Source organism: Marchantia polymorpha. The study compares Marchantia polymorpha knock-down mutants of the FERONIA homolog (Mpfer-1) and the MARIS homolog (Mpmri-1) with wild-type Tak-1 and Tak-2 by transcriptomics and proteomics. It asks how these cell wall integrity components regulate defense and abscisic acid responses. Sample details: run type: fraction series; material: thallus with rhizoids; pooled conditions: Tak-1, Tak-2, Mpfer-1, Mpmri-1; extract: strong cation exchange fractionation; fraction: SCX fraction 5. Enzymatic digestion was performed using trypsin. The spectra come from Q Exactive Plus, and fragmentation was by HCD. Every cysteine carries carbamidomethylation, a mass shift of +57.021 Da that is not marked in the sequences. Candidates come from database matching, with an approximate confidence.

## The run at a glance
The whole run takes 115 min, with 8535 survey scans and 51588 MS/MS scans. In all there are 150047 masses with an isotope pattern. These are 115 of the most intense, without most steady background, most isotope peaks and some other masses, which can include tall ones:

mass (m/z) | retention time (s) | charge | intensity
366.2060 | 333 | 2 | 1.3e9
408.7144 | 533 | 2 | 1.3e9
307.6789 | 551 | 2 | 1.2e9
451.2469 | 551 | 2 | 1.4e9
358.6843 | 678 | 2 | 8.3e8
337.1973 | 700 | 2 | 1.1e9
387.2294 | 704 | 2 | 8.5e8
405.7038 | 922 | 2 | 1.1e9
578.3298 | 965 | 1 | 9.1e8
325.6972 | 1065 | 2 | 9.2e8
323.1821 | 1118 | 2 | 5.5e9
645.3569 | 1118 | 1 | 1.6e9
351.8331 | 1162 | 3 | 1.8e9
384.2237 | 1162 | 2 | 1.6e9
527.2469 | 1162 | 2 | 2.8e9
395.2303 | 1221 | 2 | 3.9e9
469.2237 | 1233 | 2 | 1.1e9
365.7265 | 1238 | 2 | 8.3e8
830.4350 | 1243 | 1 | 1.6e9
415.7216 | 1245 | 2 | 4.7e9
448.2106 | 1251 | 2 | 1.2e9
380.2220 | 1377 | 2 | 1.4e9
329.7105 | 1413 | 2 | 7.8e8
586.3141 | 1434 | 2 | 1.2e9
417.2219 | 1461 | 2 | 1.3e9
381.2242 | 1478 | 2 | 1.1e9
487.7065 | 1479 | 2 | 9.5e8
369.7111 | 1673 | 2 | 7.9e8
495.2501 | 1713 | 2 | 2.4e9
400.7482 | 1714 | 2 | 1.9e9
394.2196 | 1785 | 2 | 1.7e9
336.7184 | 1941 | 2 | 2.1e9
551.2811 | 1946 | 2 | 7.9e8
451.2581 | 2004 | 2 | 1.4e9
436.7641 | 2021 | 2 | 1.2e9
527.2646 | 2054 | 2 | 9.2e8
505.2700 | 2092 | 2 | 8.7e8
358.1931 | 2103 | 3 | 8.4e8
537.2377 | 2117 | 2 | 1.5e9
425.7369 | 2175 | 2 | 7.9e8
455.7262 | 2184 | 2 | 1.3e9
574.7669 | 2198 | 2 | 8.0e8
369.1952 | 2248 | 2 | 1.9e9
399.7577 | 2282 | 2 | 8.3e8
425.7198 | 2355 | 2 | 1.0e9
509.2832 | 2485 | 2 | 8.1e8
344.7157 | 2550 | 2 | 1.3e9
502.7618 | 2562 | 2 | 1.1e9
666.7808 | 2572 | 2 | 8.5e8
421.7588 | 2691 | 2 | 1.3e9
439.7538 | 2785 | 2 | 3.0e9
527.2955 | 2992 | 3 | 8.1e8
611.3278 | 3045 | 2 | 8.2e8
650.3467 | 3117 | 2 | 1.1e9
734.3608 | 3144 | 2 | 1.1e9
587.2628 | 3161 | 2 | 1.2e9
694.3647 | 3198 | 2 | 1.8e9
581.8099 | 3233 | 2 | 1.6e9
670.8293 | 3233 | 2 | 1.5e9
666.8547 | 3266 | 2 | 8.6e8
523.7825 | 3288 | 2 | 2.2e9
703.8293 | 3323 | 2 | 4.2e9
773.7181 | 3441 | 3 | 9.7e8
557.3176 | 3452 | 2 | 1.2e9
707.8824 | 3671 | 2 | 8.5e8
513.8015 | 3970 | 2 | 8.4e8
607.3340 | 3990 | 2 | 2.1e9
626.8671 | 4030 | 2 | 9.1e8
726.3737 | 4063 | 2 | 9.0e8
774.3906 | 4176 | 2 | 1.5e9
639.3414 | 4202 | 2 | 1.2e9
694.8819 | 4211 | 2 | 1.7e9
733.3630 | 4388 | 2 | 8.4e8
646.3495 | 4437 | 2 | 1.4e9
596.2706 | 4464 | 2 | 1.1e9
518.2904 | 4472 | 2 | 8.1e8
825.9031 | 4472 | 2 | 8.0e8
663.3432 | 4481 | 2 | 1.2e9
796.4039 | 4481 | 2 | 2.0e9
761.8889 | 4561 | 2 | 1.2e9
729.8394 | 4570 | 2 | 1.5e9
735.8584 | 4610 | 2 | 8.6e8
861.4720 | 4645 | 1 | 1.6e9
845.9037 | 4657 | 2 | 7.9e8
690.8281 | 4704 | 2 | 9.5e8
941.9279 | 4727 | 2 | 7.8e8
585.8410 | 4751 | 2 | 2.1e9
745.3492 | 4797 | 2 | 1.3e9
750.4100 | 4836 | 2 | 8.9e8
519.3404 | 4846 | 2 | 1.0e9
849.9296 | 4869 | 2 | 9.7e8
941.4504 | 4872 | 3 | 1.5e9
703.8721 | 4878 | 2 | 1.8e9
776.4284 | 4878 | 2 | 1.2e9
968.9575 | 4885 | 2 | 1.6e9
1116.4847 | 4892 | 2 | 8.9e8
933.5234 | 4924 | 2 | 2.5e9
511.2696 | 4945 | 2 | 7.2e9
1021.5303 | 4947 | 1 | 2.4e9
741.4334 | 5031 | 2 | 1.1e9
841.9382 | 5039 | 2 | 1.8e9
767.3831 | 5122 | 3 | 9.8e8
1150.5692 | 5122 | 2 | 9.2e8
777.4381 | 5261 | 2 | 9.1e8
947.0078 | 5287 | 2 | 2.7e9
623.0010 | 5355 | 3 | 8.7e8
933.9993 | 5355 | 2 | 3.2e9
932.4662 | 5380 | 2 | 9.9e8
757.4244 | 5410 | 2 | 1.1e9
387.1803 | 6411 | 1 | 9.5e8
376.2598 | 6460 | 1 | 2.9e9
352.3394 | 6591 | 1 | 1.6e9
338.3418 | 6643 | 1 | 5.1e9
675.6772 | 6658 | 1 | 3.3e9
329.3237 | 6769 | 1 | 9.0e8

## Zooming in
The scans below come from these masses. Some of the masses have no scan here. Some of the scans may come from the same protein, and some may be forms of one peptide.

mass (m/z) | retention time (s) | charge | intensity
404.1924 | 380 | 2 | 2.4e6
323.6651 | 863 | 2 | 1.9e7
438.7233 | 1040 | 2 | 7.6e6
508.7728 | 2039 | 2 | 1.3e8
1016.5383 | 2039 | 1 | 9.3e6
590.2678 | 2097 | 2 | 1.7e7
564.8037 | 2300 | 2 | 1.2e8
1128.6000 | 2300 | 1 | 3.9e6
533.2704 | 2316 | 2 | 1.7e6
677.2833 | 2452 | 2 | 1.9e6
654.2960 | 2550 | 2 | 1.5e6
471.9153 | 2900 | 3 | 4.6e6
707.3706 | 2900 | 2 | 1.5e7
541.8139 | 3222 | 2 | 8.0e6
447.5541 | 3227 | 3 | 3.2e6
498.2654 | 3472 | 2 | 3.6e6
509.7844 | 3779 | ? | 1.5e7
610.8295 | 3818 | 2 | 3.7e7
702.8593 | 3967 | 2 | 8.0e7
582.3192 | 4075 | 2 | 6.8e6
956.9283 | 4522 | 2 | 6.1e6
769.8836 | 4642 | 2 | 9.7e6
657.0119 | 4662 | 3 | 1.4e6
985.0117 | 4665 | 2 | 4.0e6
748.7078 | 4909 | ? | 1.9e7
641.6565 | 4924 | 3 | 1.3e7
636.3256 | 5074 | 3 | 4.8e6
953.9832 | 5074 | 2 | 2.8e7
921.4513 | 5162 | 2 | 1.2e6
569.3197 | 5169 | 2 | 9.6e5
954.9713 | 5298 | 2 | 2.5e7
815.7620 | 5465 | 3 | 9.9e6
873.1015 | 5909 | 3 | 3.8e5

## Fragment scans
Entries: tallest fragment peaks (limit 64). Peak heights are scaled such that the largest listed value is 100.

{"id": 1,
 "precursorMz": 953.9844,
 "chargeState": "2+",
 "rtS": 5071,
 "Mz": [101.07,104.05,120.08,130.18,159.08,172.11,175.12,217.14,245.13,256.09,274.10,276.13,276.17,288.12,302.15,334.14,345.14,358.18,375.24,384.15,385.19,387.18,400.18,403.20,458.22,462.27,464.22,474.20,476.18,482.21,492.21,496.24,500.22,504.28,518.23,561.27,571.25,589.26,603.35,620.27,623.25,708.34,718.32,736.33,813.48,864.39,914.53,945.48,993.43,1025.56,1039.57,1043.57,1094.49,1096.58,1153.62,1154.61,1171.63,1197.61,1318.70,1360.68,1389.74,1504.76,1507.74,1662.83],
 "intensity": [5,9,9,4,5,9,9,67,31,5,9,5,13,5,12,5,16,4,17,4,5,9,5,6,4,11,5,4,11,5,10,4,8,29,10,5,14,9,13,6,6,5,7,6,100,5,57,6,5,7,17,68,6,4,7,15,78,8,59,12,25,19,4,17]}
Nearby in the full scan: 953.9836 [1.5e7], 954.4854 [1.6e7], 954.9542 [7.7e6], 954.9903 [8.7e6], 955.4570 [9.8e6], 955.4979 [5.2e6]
Sequence: MIGTDAFQETPIVEVTR
Probability: 99%
From: Acetolactate synthase (Mp_7g01940, A0AAF6BV84)
Identified fragments:
813.48  y7
1171.63  y10
1043.57  y9
217.14  a2
1318.70  y11
914.53  y8
245.13  b2
504.28  y4
1389.74  y12
1504.76  y13
375.24  y3
1662.83  y15
345.14  int. GTDA
1154.61  y10-NH3
571.25  b6-H2O
603.35  y5
276.17  y2
302.15  b3
518.23  b5
274.10  int. GTD
104.05  immonium M
387.18  int. IGTD
175.12  y1
589.26  b6
120.08  immonium F
500.22  b5-H2O
1153.62  y10-H2O
718.32  b7-H2O
1025.56  y9-H2O
403.20  b4
736.33  b7
276.13  int. FQ
256.09  int. GTD-H2O
708.34  a7
288.12  int. TDA
561.27  a6
385.19  b4-H2O
864.39  b8
993.43  b9
159.08  int. GT
334.14  int. DAF
101.07  immonium Q

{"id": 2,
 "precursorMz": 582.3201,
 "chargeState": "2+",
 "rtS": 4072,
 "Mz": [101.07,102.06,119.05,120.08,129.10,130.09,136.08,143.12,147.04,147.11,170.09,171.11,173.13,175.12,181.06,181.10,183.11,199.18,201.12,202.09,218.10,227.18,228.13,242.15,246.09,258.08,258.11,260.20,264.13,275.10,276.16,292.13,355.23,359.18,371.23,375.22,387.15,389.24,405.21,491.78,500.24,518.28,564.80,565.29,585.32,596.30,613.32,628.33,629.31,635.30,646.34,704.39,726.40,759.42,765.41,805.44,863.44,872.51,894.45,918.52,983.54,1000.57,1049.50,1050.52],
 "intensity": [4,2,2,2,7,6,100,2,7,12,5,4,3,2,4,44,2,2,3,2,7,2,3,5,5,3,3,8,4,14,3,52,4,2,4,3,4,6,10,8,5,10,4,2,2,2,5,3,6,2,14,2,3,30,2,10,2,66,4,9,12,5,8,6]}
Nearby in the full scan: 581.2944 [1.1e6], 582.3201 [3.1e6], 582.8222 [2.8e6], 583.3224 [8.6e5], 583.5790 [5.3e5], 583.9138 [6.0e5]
Sequence: YQLLQEELK
Probability: 99%
From: Uncharacterized protein (AXG93_903s1120, A0A176W0U5)
Identified fragments:
136.08  immonium Y
872.51  y7
292.13  b2
759.42  y6
646.34  y5
275.10  b2-NH3
983.54  y8-NH3
147.11  y1
405.21  b3
518.28  y4
260.20  y2
491.78  y8-H2O²⁺
129.10  y1-H2O
629.31  y5-NH3
130.09  y1-NH3
389.24  y3
1000.57  y8
500.24  int. LQEE
242.15  int. QL
387.15  int. QEE
264.13  a2
101.07  immonium Q
371.23  y3-H2O
355.23  int. QLL
258.11  int. QE
628.33  y5-H2O
227.18  int. LL
199.18  int. LL-CO
102.06  immonium E
Likely also present: NMLTTDLVTR, charge 2, m/z 582.31; its peaks: y1 175.12, b2 246.09, b3 359.18, y6 704.39, y7 805.44, y8 918.52

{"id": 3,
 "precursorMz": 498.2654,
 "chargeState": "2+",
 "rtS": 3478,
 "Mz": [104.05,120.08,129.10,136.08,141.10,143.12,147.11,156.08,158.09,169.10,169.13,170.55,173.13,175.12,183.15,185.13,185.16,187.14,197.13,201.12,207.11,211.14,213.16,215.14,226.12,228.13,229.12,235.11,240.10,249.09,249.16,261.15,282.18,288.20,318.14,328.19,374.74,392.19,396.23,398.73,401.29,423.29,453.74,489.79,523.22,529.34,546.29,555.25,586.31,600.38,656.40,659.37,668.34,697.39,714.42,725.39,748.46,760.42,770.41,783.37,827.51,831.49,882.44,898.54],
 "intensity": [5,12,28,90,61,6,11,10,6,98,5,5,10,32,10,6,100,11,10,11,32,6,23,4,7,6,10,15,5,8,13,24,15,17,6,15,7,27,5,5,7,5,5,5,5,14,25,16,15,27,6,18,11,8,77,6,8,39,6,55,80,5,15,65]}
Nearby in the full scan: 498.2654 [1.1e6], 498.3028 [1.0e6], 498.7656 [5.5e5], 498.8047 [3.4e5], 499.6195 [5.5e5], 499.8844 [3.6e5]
Sequence: LVDLYMNK
Probability: 99%
From: Enoyl reductase (ER) domain-containing protein (AXG93_4542s1560, A0A176W2E0)
Identified fragments:
185.16  a2
136.08  immonium Y
783.37  y6
129.10  y1-H2O
392.19  y6²⁺
261.15  y2
213.16  b2
555.25  y4
882.44  y7
328.19  b3
147.11  y1
668.34  y5
523.22  int. DLYM
104.05  immonium M

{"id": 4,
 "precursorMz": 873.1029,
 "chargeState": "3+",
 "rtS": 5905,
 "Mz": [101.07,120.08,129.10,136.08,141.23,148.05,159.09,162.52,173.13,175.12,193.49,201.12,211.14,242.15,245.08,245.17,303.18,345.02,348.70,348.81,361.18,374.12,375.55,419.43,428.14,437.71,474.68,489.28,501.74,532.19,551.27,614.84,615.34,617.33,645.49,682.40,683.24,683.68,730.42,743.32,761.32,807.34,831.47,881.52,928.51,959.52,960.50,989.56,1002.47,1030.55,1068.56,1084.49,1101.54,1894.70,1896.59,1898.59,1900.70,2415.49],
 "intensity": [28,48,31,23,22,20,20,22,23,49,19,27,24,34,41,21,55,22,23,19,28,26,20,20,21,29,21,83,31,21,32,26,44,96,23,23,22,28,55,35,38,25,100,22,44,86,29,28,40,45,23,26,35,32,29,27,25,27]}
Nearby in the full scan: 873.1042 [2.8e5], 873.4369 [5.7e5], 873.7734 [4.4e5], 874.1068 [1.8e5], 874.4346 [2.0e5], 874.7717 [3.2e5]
Sequence: TN[Deamidated]GDSATILQVLDEEAQTIQSVQR
Probability: 80%
From: Membrin (AXG93_461s1170, A0A176VGS3), if the peptide is right
Identified fragments:
831.47  y7
617.33  y5
959.52  y8
489.28  y4
730.42  y6
303.18  y2
175.12  y1
1030.55  y9
1002.47  b10
743.32  b8-H2O
1101.54  b11
101.07  immonium Q
374.12  int. DEE

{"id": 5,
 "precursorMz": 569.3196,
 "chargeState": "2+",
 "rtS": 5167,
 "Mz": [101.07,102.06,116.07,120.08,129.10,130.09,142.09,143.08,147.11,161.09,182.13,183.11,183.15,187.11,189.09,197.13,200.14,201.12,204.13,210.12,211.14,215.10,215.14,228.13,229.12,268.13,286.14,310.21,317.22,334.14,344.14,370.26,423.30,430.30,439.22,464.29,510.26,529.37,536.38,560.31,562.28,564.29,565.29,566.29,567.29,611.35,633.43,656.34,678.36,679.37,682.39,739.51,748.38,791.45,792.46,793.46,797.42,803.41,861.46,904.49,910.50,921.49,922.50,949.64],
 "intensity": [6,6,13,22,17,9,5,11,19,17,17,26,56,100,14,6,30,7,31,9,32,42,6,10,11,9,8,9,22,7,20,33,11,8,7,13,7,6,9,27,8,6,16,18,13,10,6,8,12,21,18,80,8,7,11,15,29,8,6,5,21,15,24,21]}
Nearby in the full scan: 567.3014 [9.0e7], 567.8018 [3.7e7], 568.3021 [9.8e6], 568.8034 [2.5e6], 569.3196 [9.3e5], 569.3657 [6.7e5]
Sequence: QVLDAFFLGK
Probability: 99%
From: Uncharacterized protein (AXG93_2931s1200, A0A176VVP5)
Identified fragments:
187.11  y2-NH3
204.13  y2
200.14  a2
797.42  y7
560.31  precursor-H2O²⁺
120.08  immonium F
317.22  y3
910.50  y8
147.11  y1
682.39  y6
129.10  y1-H2O
464.29  y4
228.13  b2
611.35  y5
210.12  b2-H2O
130.09  y1-NH3
803.41  b7-H2O
656.34  b6-H2O
334.14  int. DAF
439.22  b4-NH3
510.26  b5-NH3
101.07  a1
Likely also present: STPLPIVLLGK, charge 2, m/z 569.37; its peaks: b2 189.09, b3 286.14, y4 430.30, y5 529.37, y7 739.51, y9 949.64

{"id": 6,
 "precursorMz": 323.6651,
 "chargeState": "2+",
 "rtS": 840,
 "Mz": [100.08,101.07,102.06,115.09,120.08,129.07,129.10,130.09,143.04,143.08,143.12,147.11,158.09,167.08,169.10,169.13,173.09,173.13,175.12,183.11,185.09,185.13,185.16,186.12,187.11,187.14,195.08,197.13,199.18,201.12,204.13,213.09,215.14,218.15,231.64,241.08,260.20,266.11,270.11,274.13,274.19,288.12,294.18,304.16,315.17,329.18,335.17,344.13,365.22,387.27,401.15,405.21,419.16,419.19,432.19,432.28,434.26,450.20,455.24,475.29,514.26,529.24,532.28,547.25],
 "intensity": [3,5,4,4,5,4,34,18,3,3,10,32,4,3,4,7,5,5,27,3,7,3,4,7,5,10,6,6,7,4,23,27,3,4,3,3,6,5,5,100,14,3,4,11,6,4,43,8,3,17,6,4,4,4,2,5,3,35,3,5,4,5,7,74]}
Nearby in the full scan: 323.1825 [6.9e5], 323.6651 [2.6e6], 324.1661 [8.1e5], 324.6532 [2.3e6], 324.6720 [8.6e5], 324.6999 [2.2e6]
Sequence: none found

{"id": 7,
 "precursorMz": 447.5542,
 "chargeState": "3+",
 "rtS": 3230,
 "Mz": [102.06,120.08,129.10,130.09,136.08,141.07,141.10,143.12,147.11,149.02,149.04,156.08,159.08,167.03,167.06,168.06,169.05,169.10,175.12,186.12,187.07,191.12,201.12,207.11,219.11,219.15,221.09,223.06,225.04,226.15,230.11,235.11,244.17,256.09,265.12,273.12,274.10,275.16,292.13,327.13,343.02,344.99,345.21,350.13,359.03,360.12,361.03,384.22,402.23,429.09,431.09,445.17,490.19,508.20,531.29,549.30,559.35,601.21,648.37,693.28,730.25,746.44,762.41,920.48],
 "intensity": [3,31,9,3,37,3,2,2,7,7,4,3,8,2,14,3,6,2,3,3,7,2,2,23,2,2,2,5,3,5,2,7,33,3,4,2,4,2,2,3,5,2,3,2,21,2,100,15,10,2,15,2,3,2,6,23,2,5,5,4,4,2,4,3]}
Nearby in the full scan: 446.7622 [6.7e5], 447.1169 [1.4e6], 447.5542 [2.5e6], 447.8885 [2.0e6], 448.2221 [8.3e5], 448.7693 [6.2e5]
Sequence: no peptide assigned

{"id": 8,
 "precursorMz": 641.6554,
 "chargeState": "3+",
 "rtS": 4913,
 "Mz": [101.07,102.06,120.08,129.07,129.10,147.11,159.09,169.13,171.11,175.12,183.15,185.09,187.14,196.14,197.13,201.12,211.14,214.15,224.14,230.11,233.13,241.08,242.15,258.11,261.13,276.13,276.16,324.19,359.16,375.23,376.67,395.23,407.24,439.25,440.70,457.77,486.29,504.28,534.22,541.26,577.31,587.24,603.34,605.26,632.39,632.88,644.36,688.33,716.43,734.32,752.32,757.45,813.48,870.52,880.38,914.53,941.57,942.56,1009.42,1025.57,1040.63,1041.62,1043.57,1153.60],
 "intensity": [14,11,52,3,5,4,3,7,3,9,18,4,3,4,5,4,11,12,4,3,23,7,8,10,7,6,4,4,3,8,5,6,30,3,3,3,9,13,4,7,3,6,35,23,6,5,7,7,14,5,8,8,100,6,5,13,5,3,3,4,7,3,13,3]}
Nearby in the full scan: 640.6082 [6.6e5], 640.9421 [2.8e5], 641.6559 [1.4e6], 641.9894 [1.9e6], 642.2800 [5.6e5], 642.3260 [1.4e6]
Relative to scan 1, the neutral mass is about 15.99 Da heavier. Shared peaks include scan 1's y1, y2, y3, y4, y5, y7, y8 and y9. Shifted by that mass: scan 1's b2 to 261.13, b5 to 534.22, b6 to 605.26, b7 to 752.32, b8 to 880.38.
Sequence: M[Oxidation]IGTDAFQETPIVEVTR
Probability: 99%
From: Acetolactate synthase (Mp_7g01940, A0AAF6BV84)
Identified fragments:
813.48  y7
120.08  immonium F
603.34  y5
407.24  y7²⁺
233.13  a2
605.26  b6
183.15  int. PI-CO
716.43  y6
101.07  immonium Q
504.28  y4
1043.57  y9
914.53  y8
102.06  immonium E
211.14  int. PI
258.11  int. QE
175.12  y1
752.32  b7
375.23  y3
688.33  b7-CH4SO
541.26  b6-CH4SO
261.13  b2
276.13  int. FQ
587.24  b6-H2O
734.32  b7-H2O
197.13  b2-CH4SO
880.38  b8
201.12  int. VT
534.22  b5
276.16  y2
171.11  int. IG
457.77  y8²⁺
1009.42  b9
577.31  y10-H2O²⁺
230.11  int. QE-CO
359.16  int. QET
439.25  int. PIVE

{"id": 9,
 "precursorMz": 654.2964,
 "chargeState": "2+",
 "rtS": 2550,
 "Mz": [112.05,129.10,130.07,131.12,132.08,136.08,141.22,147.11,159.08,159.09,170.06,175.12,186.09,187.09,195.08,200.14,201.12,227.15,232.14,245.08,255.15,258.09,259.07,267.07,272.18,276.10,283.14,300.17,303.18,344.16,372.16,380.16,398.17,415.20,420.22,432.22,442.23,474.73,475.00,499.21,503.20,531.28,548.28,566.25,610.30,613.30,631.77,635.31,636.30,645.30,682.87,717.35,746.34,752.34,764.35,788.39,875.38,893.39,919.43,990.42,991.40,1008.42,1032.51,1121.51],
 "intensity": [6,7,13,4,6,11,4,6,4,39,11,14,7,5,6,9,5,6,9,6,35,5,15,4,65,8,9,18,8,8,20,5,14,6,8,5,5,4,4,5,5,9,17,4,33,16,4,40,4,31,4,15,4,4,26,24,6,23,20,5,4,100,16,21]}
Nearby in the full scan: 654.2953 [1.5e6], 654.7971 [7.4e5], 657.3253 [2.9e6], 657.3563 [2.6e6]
Sequence: WLDEESGASTGR
Probability: 99%
From: DUF3326 domain-containing protein (AXG93_1860s1060, A0A176VFC9)
Identified fragments:
1008.42  y10
272.18  a2
635.31  y7
159.09  immonium W
764.35  y8
893.39  y9
1121.51  y11
300.17  b2
548.28  y6
175.12  y1
232.14  y2
420.22  y4
245.08  int. DE
415.20  b3
875.38  y9-H2O
990.42  y10-H2O
991.40  y10-NH3
746.34  y8-H2O

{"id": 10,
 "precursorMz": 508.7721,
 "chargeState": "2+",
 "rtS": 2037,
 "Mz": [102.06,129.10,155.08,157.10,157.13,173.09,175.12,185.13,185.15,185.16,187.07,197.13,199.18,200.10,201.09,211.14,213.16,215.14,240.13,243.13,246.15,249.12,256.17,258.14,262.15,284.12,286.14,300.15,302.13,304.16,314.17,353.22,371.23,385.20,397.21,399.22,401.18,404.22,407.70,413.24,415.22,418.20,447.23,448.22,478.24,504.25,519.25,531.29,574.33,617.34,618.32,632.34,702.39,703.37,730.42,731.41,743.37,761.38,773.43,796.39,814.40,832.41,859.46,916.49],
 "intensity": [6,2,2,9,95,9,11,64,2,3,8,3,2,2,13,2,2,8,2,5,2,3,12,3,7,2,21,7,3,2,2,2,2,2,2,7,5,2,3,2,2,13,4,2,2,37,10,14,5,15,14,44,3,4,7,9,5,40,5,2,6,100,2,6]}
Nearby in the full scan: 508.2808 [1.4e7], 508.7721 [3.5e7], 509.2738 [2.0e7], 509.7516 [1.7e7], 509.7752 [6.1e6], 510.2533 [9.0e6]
Sequence: ALAETINER
Probability: 99%
From: Uncharacterized protein (AXG93_2931s1200, A0A176VVP5)
Identified fragments:
832.41  y7
157.13  a2
185.13  b2
632.34  y5
761.38  y6
531.29  y4
201.09  int. AE
418.20  y3
256.17  b3
175.12  y1
173.09  int. AE-CO
215.14  int. TI
814.40  y7-H2O
102.06  immonium E
743.37  y6-H2O
401.18  y3-NH3
407.70  y7-H2O²⁺
302.13  int. AET
197.13  int. TI-H2O
284.12  int. AET-H2O
304.16  y2
385.20  b4
415.22  int. LAET
314.17  int. LAE

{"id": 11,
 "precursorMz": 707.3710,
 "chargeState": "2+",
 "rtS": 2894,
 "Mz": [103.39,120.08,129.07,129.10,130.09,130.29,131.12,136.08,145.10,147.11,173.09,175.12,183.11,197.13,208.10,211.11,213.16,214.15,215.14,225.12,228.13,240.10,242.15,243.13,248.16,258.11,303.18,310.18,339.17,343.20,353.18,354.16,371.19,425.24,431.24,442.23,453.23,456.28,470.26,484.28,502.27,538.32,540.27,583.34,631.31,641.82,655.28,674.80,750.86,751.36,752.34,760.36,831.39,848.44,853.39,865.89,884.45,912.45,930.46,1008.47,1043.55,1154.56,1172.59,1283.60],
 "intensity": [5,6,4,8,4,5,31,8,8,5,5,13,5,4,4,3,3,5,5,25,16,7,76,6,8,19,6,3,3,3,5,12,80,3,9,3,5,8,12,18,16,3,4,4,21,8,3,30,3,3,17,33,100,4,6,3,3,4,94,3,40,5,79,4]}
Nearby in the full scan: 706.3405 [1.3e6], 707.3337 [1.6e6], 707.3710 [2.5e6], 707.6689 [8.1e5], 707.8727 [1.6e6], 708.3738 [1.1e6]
Sequence: LQEIVAEEAQQR
Probability: 99%
From: Uncharacterized protein (AXG93_903s1120, A0A176W0U5)
Identified fragments:
831.39  y7
930.46  y8
371.19  b3
1172.59  y10
242.15  b2
1043.55  y9
760.36  y6
225.12  b2-NH3
631.31  y5
258.11  int. QE
484.28  b4
502.27  y4
175.12  y1
354.16  b3-NH3
470.26  int. QEIV
431.24  y3
641.82  y11-H2O²⁺
456.28  a4
240.10  int. QE-H2O
243.13  int. EI
303.18  y2
214.15  a2
353.18  b3-H2O
215.14  int. EI-CO
912.45  y8-H2O
583.34  b5
213.16  int. IV
343.20  a3

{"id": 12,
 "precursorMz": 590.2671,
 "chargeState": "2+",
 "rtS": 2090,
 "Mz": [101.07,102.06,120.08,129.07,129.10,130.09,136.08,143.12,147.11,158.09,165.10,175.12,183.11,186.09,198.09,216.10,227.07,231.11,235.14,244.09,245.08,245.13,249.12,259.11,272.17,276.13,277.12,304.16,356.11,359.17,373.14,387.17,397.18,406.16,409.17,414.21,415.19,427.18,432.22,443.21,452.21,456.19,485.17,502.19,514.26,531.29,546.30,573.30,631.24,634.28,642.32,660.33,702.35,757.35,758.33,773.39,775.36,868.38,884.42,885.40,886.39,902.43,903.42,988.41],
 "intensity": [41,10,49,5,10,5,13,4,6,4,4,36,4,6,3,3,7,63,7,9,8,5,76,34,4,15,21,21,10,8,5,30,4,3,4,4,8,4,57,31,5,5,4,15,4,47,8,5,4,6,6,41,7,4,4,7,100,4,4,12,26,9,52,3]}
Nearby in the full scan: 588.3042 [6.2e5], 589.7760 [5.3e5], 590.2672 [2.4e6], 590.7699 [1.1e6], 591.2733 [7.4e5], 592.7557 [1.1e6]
Sequence: EFQDEVQER
Probability: 99%
From: Uncharacterized protein (AXG93_2931s1200, A0A176VVP5)
Identified fragments:
775.36  y6
249.12  a2
432.22  y3
903.42  y7
120.08  immonium F
531.29  y4
101.07  immonium Q
660.33  y5
175.12  y1
259.11  b2-H2O
443.21  y7-H2O²⁺
387.17  b3-H2O
886.39  y7-NH3
304.16  y2
277.12  b2
502.19  b4-H2O
276.13  int. FQ
885.40  y7-H2O
102.06  a1
244.09  int. QD
415.19  y3-NH3
245.08  int. DE
227.07  int. DE-H2O
642.32  y5-H2O
452.21  y7²⁺
373.14  int. QDE
631.24  b5-H2O
414.21  y3-H2O
158.09  y1-NH3
757.35  y6-H2O
758.33  y6-NH3
514.26  y4-NH3
216.10  int. QD-CO

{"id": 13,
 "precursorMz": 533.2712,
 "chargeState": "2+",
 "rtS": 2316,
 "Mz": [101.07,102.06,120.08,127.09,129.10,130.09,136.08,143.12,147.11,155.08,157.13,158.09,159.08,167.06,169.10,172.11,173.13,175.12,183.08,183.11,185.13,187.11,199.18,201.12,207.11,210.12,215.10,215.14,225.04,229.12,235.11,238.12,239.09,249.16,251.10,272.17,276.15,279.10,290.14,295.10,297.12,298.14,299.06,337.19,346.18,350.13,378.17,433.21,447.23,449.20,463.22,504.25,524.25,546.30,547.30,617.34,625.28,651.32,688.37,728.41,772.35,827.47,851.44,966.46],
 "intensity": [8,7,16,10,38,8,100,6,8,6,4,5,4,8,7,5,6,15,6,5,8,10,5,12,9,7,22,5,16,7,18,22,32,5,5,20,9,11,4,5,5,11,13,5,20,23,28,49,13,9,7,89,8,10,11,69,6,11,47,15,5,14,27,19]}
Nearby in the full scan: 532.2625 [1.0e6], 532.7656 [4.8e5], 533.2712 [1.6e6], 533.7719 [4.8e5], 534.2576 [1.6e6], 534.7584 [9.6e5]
Sequence: VDYALASGGGR
Probability: 99%
From: SUN domain-containing protein (Mp_5g02400, A0AAF6BE61)
Identified fragments:
136.08  immonium Y
504.25  y6
617.34  y7
433.21  y5
688.37  y8
378.17  b3
851.44  y9
350.13  int. DYA
215.10  b2
346.18  y4
966.46  y10
235.11  int. YA
175.12  y1
279.10  int. DY
187.11  a2
449.20  b4
207.11  int. YA-CO
185.13  int. AL
463.22  int. DYAL
251.10  int. DY-CO
158.09  y1-NH3
159.08  int. AS
157.13  int. AL-CO

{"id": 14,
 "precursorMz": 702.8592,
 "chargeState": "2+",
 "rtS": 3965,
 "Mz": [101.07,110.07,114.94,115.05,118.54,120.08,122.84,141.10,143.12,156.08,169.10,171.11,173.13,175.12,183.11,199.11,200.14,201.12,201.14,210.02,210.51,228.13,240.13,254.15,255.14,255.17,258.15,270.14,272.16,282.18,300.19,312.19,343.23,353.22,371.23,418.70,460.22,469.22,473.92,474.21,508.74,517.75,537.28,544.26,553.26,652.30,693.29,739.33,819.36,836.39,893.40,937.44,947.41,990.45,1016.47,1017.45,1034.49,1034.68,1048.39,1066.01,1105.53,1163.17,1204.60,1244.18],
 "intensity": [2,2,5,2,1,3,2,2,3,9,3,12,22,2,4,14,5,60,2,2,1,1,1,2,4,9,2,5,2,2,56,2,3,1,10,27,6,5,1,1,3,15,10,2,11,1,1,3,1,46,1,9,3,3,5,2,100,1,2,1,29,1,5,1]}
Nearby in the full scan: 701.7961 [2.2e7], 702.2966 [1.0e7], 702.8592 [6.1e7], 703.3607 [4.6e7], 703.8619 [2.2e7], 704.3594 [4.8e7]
Sequence: SLVAPTPSDFQSR
Probability: 99%
From: Acetolactate synthase (Mp_7g01940, A0AAF6BV84)
Identified fragments:
1034.49  y9
201.12  b2
300.19  b3
836.39  y7
1105.53  y10
418.70  y7²⁺
173.13  a2
517.75  y9²⁺
199.11  int. PT
171.11  int. VA
553.26  y10²⁺
371.23  b4
537.28  y4
937.44  y8
460.22  y8-H2O²⁺
1204.60  y11
1016.47  y9-H2O
469.22  y8²⁺
270.14  int. APT
183.11  b2-H2O
739.33  y6
343.23  a4
120.08  immonium F
169.10  int. AP
508.74  y9-H2O²⁺
143.12  int. VA-CO
101.07  immonium Q
141.10  int. AP-CO
544.26  y10-H2O²⁺
1017.45  y9-NH3
175.12  y1
282.18  b3-H2O
353.22  b4-H2O
819.36  y7-NH3

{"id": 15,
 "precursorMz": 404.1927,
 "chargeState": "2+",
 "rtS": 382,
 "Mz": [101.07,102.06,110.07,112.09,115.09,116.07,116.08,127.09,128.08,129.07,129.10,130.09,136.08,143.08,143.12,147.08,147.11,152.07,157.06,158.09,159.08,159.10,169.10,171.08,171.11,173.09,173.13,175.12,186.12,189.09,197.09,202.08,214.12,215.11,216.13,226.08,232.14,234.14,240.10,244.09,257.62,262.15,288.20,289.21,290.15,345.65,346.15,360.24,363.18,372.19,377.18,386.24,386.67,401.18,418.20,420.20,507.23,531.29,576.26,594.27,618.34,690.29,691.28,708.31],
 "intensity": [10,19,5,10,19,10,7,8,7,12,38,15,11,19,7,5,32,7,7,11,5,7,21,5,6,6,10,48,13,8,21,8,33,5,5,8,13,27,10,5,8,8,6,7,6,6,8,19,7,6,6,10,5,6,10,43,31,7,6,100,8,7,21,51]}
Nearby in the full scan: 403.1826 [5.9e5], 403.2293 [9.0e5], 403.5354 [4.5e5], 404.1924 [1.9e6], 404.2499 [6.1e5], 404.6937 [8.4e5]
Sequence: VNSSGMGR
Probability: 99%
From: SOUL heme-binding protein (MARPO_0131s0003, A0A2R6W813)
Identified fragments:
594.27  y6
708.31  y7
175.12  y1
420.20  y4
214.12  b2
507.23  y5
197.09  b2-NH3
691.28  y7-NH3
186.12  a2
232.14  y2
158.09  y1-NH3
112.09  immonium R-NH3
346.15  y3-NH3
202.08  int. NS
690.29  y7-H2O
363.18  y3
345.65  y7-H2O²⁺
215.11  y2-NH3

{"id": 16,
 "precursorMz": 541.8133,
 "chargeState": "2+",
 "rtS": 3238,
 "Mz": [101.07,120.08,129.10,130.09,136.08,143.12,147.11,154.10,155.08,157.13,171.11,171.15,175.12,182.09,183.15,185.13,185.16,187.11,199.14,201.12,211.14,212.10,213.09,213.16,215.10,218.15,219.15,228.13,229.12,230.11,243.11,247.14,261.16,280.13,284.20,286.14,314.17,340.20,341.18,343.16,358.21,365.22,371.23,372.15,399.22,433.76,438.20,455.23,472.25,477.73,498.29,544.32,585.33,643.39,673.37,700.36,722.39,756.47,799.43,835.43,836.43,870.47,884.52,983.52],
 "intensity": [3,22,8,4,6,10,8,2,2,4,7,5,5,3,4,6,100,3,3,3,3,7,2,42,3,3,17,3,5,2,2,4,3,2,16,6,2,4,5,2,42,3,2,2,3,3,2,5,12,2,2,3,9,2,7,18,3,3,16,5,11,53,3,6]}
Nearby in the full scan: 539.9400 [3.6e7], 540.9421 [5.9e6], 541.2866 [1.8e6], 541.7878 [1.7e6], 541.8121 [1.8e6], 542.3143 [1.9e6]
Sequence: VIAVDINPNK
Probability: 99%
From: Enoyl reductase (ER) domain-containing protein (AXG93_4542s1560, A0A176W2E0)
Identified fragments:
185.16  a2
870.47  y8
358.21  y3
213.16  b2
700.36  y6
799.43  y7
284.20  b3
472.25  y4
143.12  int. AV-CO
585.33  y5
129.10  y1-H2O
147.11  y1
212.10  int. NP
171.11  int. AV
185.13  int. IA
286.14  int. AVD
341.18  y3-NH3
455.23  y4-NH3
229.12  int. DI
130.09  y1-NH3
340.20  y3-H2O
157.13  int. IA-CO
228.13  int. IN
201.12  int. DI-CO
399.22  int. IAVD
261.16  y2
187.11  int. VD-CO
215.10  int. VD
343.16  int. DIN
498.29  b5

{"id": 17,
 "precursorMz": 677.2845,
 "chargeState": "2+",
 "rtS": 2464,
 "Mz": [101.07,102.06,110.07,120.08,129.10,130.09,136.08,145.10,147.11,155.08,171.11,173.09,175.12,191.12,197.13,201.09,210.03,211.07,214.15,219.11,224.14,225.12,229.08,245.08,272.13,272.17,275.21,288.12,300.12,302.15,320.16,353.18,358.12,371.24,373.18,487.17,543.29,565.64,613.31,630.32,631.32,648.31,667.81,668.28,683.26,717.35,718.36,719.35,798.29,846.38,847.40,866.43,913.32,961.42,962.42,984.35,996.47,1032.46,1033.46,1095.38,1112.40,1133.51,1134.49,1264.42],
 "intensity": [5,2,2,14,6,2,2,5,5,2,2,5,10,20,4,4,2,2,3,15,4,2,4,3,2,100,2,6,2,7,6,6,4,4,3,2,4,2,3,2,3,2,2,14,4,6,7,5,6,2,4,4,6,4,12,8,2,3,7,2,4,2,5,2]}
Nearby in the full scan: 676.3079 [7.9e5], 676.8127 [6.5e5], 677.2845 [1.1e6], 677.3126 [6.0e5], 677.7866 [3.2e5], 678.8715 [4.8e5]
Sequence: none found
Several fragments fit a peptide of similar m/z: AFTADESSGVDPR, charge 2, m/z 676.31; its peaks: y1 175.12, b2 219.11, y2 272.17, b3 320.16, y5 543.29, y6 630.32, y7 717.35, y10 1032.46, y11 1133.51

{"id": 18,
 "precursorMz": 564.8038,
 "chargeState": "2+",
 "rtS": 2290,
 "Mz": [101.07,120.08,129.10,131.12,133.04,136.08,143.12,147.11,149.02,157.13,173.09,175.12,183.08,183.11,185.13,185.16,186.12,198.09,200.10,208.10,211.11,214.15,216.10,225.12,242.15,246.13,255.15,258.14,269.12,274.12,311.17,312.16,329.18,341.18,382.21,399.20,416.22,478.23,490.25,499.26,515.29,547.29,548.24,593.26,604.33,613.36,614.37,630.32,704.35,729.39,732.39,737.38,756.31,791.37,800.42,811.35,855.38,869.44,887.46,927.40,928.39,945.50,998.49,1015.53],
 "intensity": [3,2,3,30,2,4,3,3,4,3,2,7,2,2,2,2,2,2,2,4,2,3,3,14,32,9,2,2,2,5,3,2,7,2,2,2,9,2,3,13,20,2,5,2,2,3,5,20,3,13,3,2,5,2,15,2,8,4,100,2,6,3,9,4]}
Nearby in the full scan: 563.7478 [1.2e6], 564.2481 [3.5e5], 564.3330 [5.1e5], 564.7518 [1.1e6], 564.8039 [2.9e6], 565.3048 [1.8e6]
Sequence: IQSAVDVSGPR
Probability: 99%
From: Acetolactate synthase (Mp_7g01940, A0AAF6BV84)
Identified fragments:
887.46  y9
242.15  b2
515.29  y5
630.32  y6
225.12  b2-NH3
729.39  y7
499.26  y10-H2O²⁺
998.49  y10-NH3
416.22  y4
329.18  b3
175.12  y1
869.44  y9-H2O
101.07  immonium Q
311.17  b3-H2O
216.10  int. QS
214.15  a2
382.21  b4-H2O
258.14  int. SAV
341.18  int. VSGP
399.20  y4-NH3
312.16  y3-NH3
255.15  y2-NH3
198.09  int. QS-H2O

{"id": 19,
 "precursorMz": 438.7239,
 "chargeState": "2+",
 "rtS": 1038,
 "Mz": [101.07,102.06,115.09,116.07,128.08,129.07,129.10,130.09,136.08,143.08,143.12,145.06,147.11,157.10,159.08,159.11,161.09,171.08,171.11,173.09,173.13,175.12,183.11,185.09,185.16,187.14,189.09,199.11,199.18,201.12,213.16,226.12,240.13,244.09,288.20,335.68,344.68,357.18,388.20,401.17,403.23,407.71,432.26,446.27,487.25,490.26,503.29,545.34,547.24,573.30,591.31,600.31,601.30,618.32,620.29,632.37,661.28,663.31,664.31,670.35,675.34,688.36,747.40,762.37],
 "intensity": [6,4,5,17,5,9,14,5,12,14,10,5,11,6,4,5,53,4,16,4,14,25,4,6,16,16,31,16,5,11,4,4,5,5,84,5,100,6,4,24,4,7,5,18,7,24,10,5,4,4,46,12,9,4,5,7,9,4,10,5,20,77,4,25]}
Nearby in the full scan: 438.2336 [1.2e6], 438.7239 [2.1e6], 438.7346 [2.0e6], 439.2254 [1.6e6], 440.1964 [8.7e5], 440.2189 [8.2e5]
Sequence: TSPTSDIR
Probability: 99%
From: SOUL heme-binding protein (MARPO_0131s0003, A0A2R6W813)
Identified fragments:
344.68  y6²⁺
288.20  y2
688.36  y6
161.09  a2
591.31  y5
189.09  b2
175.12  y1
401.17  int. PTSD
490.26  y4
199.11  int. PT
171.11  int. PT-CO
157.10  int. SP-CO
185.09  int. SP
335.68  y6-H2O²⁺
670.35  y6-H2O
573.30  y5-H2O
403.23  y3
388.20  y7²⁺
171.08  b2-H2O

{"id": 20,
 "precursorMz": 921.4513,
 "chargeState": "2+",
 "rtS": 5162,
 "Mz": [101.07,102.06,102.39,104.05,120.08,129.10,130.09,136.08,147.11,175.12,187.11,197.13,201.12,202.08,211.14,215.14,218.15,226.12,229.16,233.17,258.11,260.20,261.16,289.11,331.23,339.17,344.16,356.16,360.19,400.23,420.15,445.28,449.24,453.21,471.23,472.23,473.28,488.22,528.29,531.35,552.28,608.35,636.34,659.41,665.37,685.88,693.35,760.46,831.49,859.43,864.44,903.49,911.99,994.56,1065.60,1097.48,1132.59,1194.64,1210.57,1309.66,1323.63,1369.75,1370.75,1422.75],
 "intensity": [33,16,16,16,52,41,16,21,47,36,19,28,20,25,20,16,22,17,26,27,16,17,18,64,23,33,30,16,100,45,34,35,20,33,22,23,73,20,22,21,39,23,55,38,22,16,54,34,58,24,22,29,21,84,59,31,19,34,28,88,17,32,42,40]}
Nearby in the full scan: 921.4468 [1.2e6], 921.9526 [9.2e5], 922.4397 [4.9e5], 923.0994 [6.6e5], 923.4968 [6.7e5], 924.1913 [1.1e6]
Sequence: SSNMLDEAYATGATVLAK
Probability: 99%
From: Membrin (AXG93_461s1170, A0A176VGS3)
Identified fragments:
1309.66  y13
994.56  y10
289.11  b3
1065.60  y11
831.49  y9
147.11  y1
129.10  y1-H2O
1422.75  y14
659.41  y7
420.15  b4
760.46  y8
1194.64  y12
331.23  y3
218.15  y2
531.35  y5
136.08  immonium Y
201.12  y2-NH3
102.06  immonium E
130.09  y1-NH3
104.05  immonium M

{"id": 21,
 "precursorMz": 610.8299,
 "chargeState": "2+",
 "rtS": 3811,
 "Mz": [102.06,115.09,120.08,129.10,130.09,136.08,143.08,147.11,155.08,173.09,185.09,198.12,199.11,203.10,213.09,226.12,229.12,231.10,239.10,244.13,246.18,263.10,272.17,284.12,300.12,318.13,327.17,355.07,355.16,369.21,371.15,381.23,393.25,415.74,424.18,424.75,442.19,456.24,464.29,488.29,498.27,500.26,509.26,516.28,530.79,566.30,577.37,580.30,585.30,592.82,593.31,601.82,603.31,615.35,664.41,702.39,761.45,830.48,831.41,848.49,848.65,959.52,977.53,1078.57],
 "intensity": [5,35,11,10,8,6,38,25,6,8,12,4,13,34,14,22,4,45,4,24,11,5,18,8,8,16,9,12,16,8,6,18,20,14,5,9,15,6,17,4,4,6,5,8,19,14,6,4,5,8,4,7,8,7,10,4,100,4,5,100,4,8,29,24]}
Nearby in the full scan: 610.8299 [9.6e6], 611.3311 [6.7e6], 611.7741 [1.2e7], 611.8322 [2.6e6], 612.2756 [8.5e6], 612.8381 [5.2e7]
Sequence: AATESPSLAFVK
Probability: 99%
From: Glutaredoxin domain-containing protein (Mp_3g15880, A0AAF6B197)
Identified fragments:
761.45  y7
848.49  y8
231.10  int. TE
143.08  b2
115.09  a2
203.10  int. TE-CO
977.53  y9
147.11  y1
244.13  b3
1078.57  y10
226.12  b3-H2O
393.25  y3
530.79  y10-H2O²⁺
381.23  y7²⁺
464.29  y4
318.13  int. TES
355.16  b4-H2O
442.19  b5-H2O
415.74  y8-H2O²⁺
566.30  y11-H2O²⁺
213.09  int. TE-H2O
185.09  int. SP
120.08  immonium F
246.18  y2
664.41  y6
129.10  y1-H2O
424.75  y8²⁺
300.12  int. TES-H2O
130.09  y1-NH3
369.21  int. PSLA
959.52  y9-H2O
173.09  int. AT
516.28  int. PSLAF
615.35  int. PSLAFV
601.82  precursor-H2O²⁺
577.37  y5
155.08  int. AT-H2O
102.06  immonium E
830.48  y8-H2O

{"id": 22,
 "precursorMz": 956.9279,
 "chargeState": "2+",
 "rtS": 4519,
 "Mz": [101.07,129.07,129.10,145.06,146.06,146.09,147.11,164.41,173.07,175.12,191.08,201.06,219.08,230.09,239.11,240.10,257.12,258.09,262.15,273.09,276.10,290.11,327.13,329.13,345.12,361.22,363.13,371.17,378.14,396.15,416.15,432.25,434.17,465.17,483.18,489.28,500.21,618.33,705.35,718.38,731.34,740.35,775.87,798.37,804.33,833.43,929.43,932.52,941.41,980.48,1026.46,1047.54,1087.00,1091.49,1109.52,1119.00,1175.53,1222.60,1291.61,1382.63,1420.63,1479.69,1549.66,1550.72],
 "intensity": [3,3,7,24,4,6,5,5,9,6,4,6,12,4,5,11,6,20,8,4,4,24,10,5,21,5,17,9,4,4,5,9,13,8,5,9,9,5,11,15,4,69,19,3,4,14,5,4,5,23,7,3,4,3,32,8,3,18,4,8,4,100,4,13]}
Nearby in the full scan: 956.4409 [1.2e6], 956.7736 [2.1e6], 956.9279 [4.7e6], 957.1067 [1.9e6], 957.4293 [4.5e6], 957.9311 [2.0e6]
Sequence: unassigned

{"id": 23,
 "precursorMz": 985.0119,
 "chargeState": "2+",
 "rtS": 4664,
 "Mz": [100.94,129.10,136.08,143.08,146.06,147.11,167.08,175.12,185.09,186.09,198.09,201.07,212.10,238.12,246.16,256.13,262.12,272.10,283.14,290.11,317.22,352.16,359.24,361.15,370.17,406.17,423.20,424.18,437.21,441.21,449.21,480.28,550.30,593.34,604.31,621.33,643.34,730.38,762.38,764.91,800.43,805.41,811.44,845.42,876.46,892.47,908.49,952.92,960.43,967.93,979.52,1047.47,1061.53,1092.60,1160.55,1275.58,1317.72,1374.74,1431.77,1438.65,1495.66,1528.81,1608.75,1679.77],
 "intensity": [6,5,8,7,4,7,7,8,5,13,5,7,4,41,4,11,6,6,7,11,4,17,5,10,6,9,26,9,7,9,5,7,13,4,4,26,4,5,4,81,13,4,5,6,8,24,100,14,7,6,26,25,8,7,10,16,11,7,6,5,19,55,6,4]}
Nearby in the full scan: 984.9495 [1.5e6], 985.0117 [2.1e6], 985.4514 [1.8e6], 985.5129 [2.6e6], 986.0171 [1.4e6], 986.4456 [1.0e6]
Sequence: ANPSAPGGPQLAPPAYYGLK
Probability: 99%
From: Late embryogenesis abundant protein LEA-2 subgroup domain-containing protein (AXG93_3960s1340, A0A176VIL1)
Identified fragments:
908.49  y8
764.91  y15²⁺
1528.81  y15
238.12  int. PSA-H2O
423.20  b5-H2O
979.52  y9
892.47  y18²⁺
352.16  b4-H2O
800.43  y16²⁺
550.30  int. PGGPQL
186.09  b2
1317.72  y12
256.13  int. PSA
424.18  b5-NH3
441.21  b5
136.08  immonium Y
1061.53  b12
147.11  y1
480.28  y4
167.08  int. PS-H2O
1092.60  y10
283.14  b3
1374.74  y13
437.21  int. PGGPQ
370.17  b4
1431.77  y14
811.44  y7
185.09  int. PS
129.10  y1-H2O
317.22  y3
212.10  int. NP
643.34  y5

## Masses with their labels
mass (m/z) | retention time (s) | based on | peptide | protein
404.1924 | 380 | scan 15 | VNSSGMGR | SOUL heme-binding protein (A0A2R6W813)
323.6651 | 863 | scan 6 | unknown | -
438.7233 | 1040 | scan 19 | TSPTSDIR | SOUL heme-binding protein (A0A2R6W813)
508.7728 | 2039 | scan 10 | ALAETINER | Uncharacterized protein (A0A176VVP5)
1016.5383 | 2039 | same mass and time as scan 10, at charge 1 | ALAETINER | Uncharacterized protein (A0A176VVP5)
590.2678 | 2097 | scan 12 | EFQDEVQER | Uncharacterized protein (A0A176VVP5)
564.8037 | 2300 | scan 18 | IQSAVDVSGPR | Acetolactate synthase (A0AAF6BV84)
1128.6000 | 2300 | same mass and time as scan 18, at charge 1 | IQSAVDVSGPR | Acetolactate synthase (A0AAF6BV84)
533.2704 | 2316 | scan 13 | VDYALASGGGR | SUN domain-containing protein (A0AAF6BE61)
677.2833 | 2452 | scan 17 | unknown | -
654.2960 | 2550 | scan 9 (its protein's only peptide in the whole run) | WLDEESGASTGR | DUF3326 domain-containing protein (A0A176VFC9) (rests on one peptide)
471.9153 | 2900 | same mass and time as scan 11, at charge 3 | LQEIVAEEAQQR | Uncharacterized protein (A0A176W0U5)
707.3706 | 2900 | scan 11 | LQEIVAEEAQQR | Uncharacterized protein (A0A176W0U5)
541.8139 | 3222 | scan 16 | VIAVDINPNK | Enoyl reductase (ER) domain-containing protein (A0A176W2E0)
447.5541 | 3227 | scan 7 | unknown | -
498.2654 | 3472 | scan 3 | LVDLYMNK | Enoyl reductase (ER) domain-containing protein (A0A176W2E0)
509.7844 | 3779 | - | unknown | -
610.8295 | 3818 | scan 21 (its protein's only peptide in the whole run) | AATESPSLAFVK | Glutaredoxin domain-containing protein (A0AAF6B197) (rests on one peptide)
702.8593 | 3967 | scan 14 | SLVAPTPSDFQSR | Acetolactate synthase (A0AAF6BV84)
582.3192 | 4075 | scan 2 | YQLLQEELK | Uncharacterized protein (A0A176W0U5)
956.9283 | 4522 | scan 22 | unknown | -
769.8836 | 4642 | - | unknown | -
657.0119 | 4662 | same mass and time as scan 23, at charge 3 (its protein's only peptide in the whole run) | ANPSAPGGPQLAPPAYYGLK | Late embryogenesis abundant protein LEA-2 subgroup domain-containing protein (A0A176VIL1) (rests on one peptide)
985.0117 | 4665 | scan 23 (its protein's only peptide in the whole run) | ANPSAPGGPQLAPPAYYGLK | Late embryogenesis abundant protein LEA-2 subgroup domain-containing protein (A0A176VIL1) (rests on one peptide)
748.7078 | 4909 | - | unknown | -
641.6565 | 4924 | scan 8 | M[Oxidation]IGTDAFQETPIVEVTR | Acetolactate synthase (A0AAF6BV84)
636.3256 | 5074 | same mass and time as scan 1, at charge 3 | MIGTDAFQETPIVEVTR | Acetolactate synthase (A0AAF6BV84)
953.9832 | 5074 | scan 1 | MIGTDAFQETPIVEVTR | Acetolactate synthase (A0AAF6BV84)
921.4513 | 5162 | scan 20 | SSNMLDEAYATGATVLAK | Membrin (A0A176VGS3)
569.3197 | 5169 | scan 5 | QVLDAFFLGK | Uncharacterized protein (A0A176VVP5)
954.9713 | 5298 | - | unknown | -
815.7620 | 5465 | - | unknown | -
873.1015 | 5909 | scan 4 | TN[Deamidated]GDSATILQVLDEEAQTIQSVQR (uncertain) | Membrin (A0A176VGS3), if the peptide is right

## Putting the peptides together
- Scans 1, 8, 14 and 18: 3 peptides of Acetolactate synthase (Mp_7g01940, A0AAF6BV84). These scans cover residues 72-82, 88-100 and 210-226 of its 678 residues.
- Scans 2 and 11: 2 peptides of Uncharacterized protein (AXG93_903s1120, A0A176W0U5). These scans cover residues 102-122 of its 284 residues.
- Scans 3 and 16: 2 peptides of Enoyl reductase (ER) domain-containing protein (AXG93_4542s1560, A0A176W2E0). These scans cover residues 222-231 and 336-343 of its 705 residues.
- Scans 5, 10 and 12: 3 peptides of Uncharacterized protein (AXG93_2931s1200, A0A176VVP5). These scans cover residues 54-72 and 97-105 of its 173 residues.
- Scans 15 and 19: 2 peptides of SOUL heme-binding protein (MARPO_0131s0003, A0A2R6W813). These scans cover residues 26-33 and 38-45 of its 290 residues.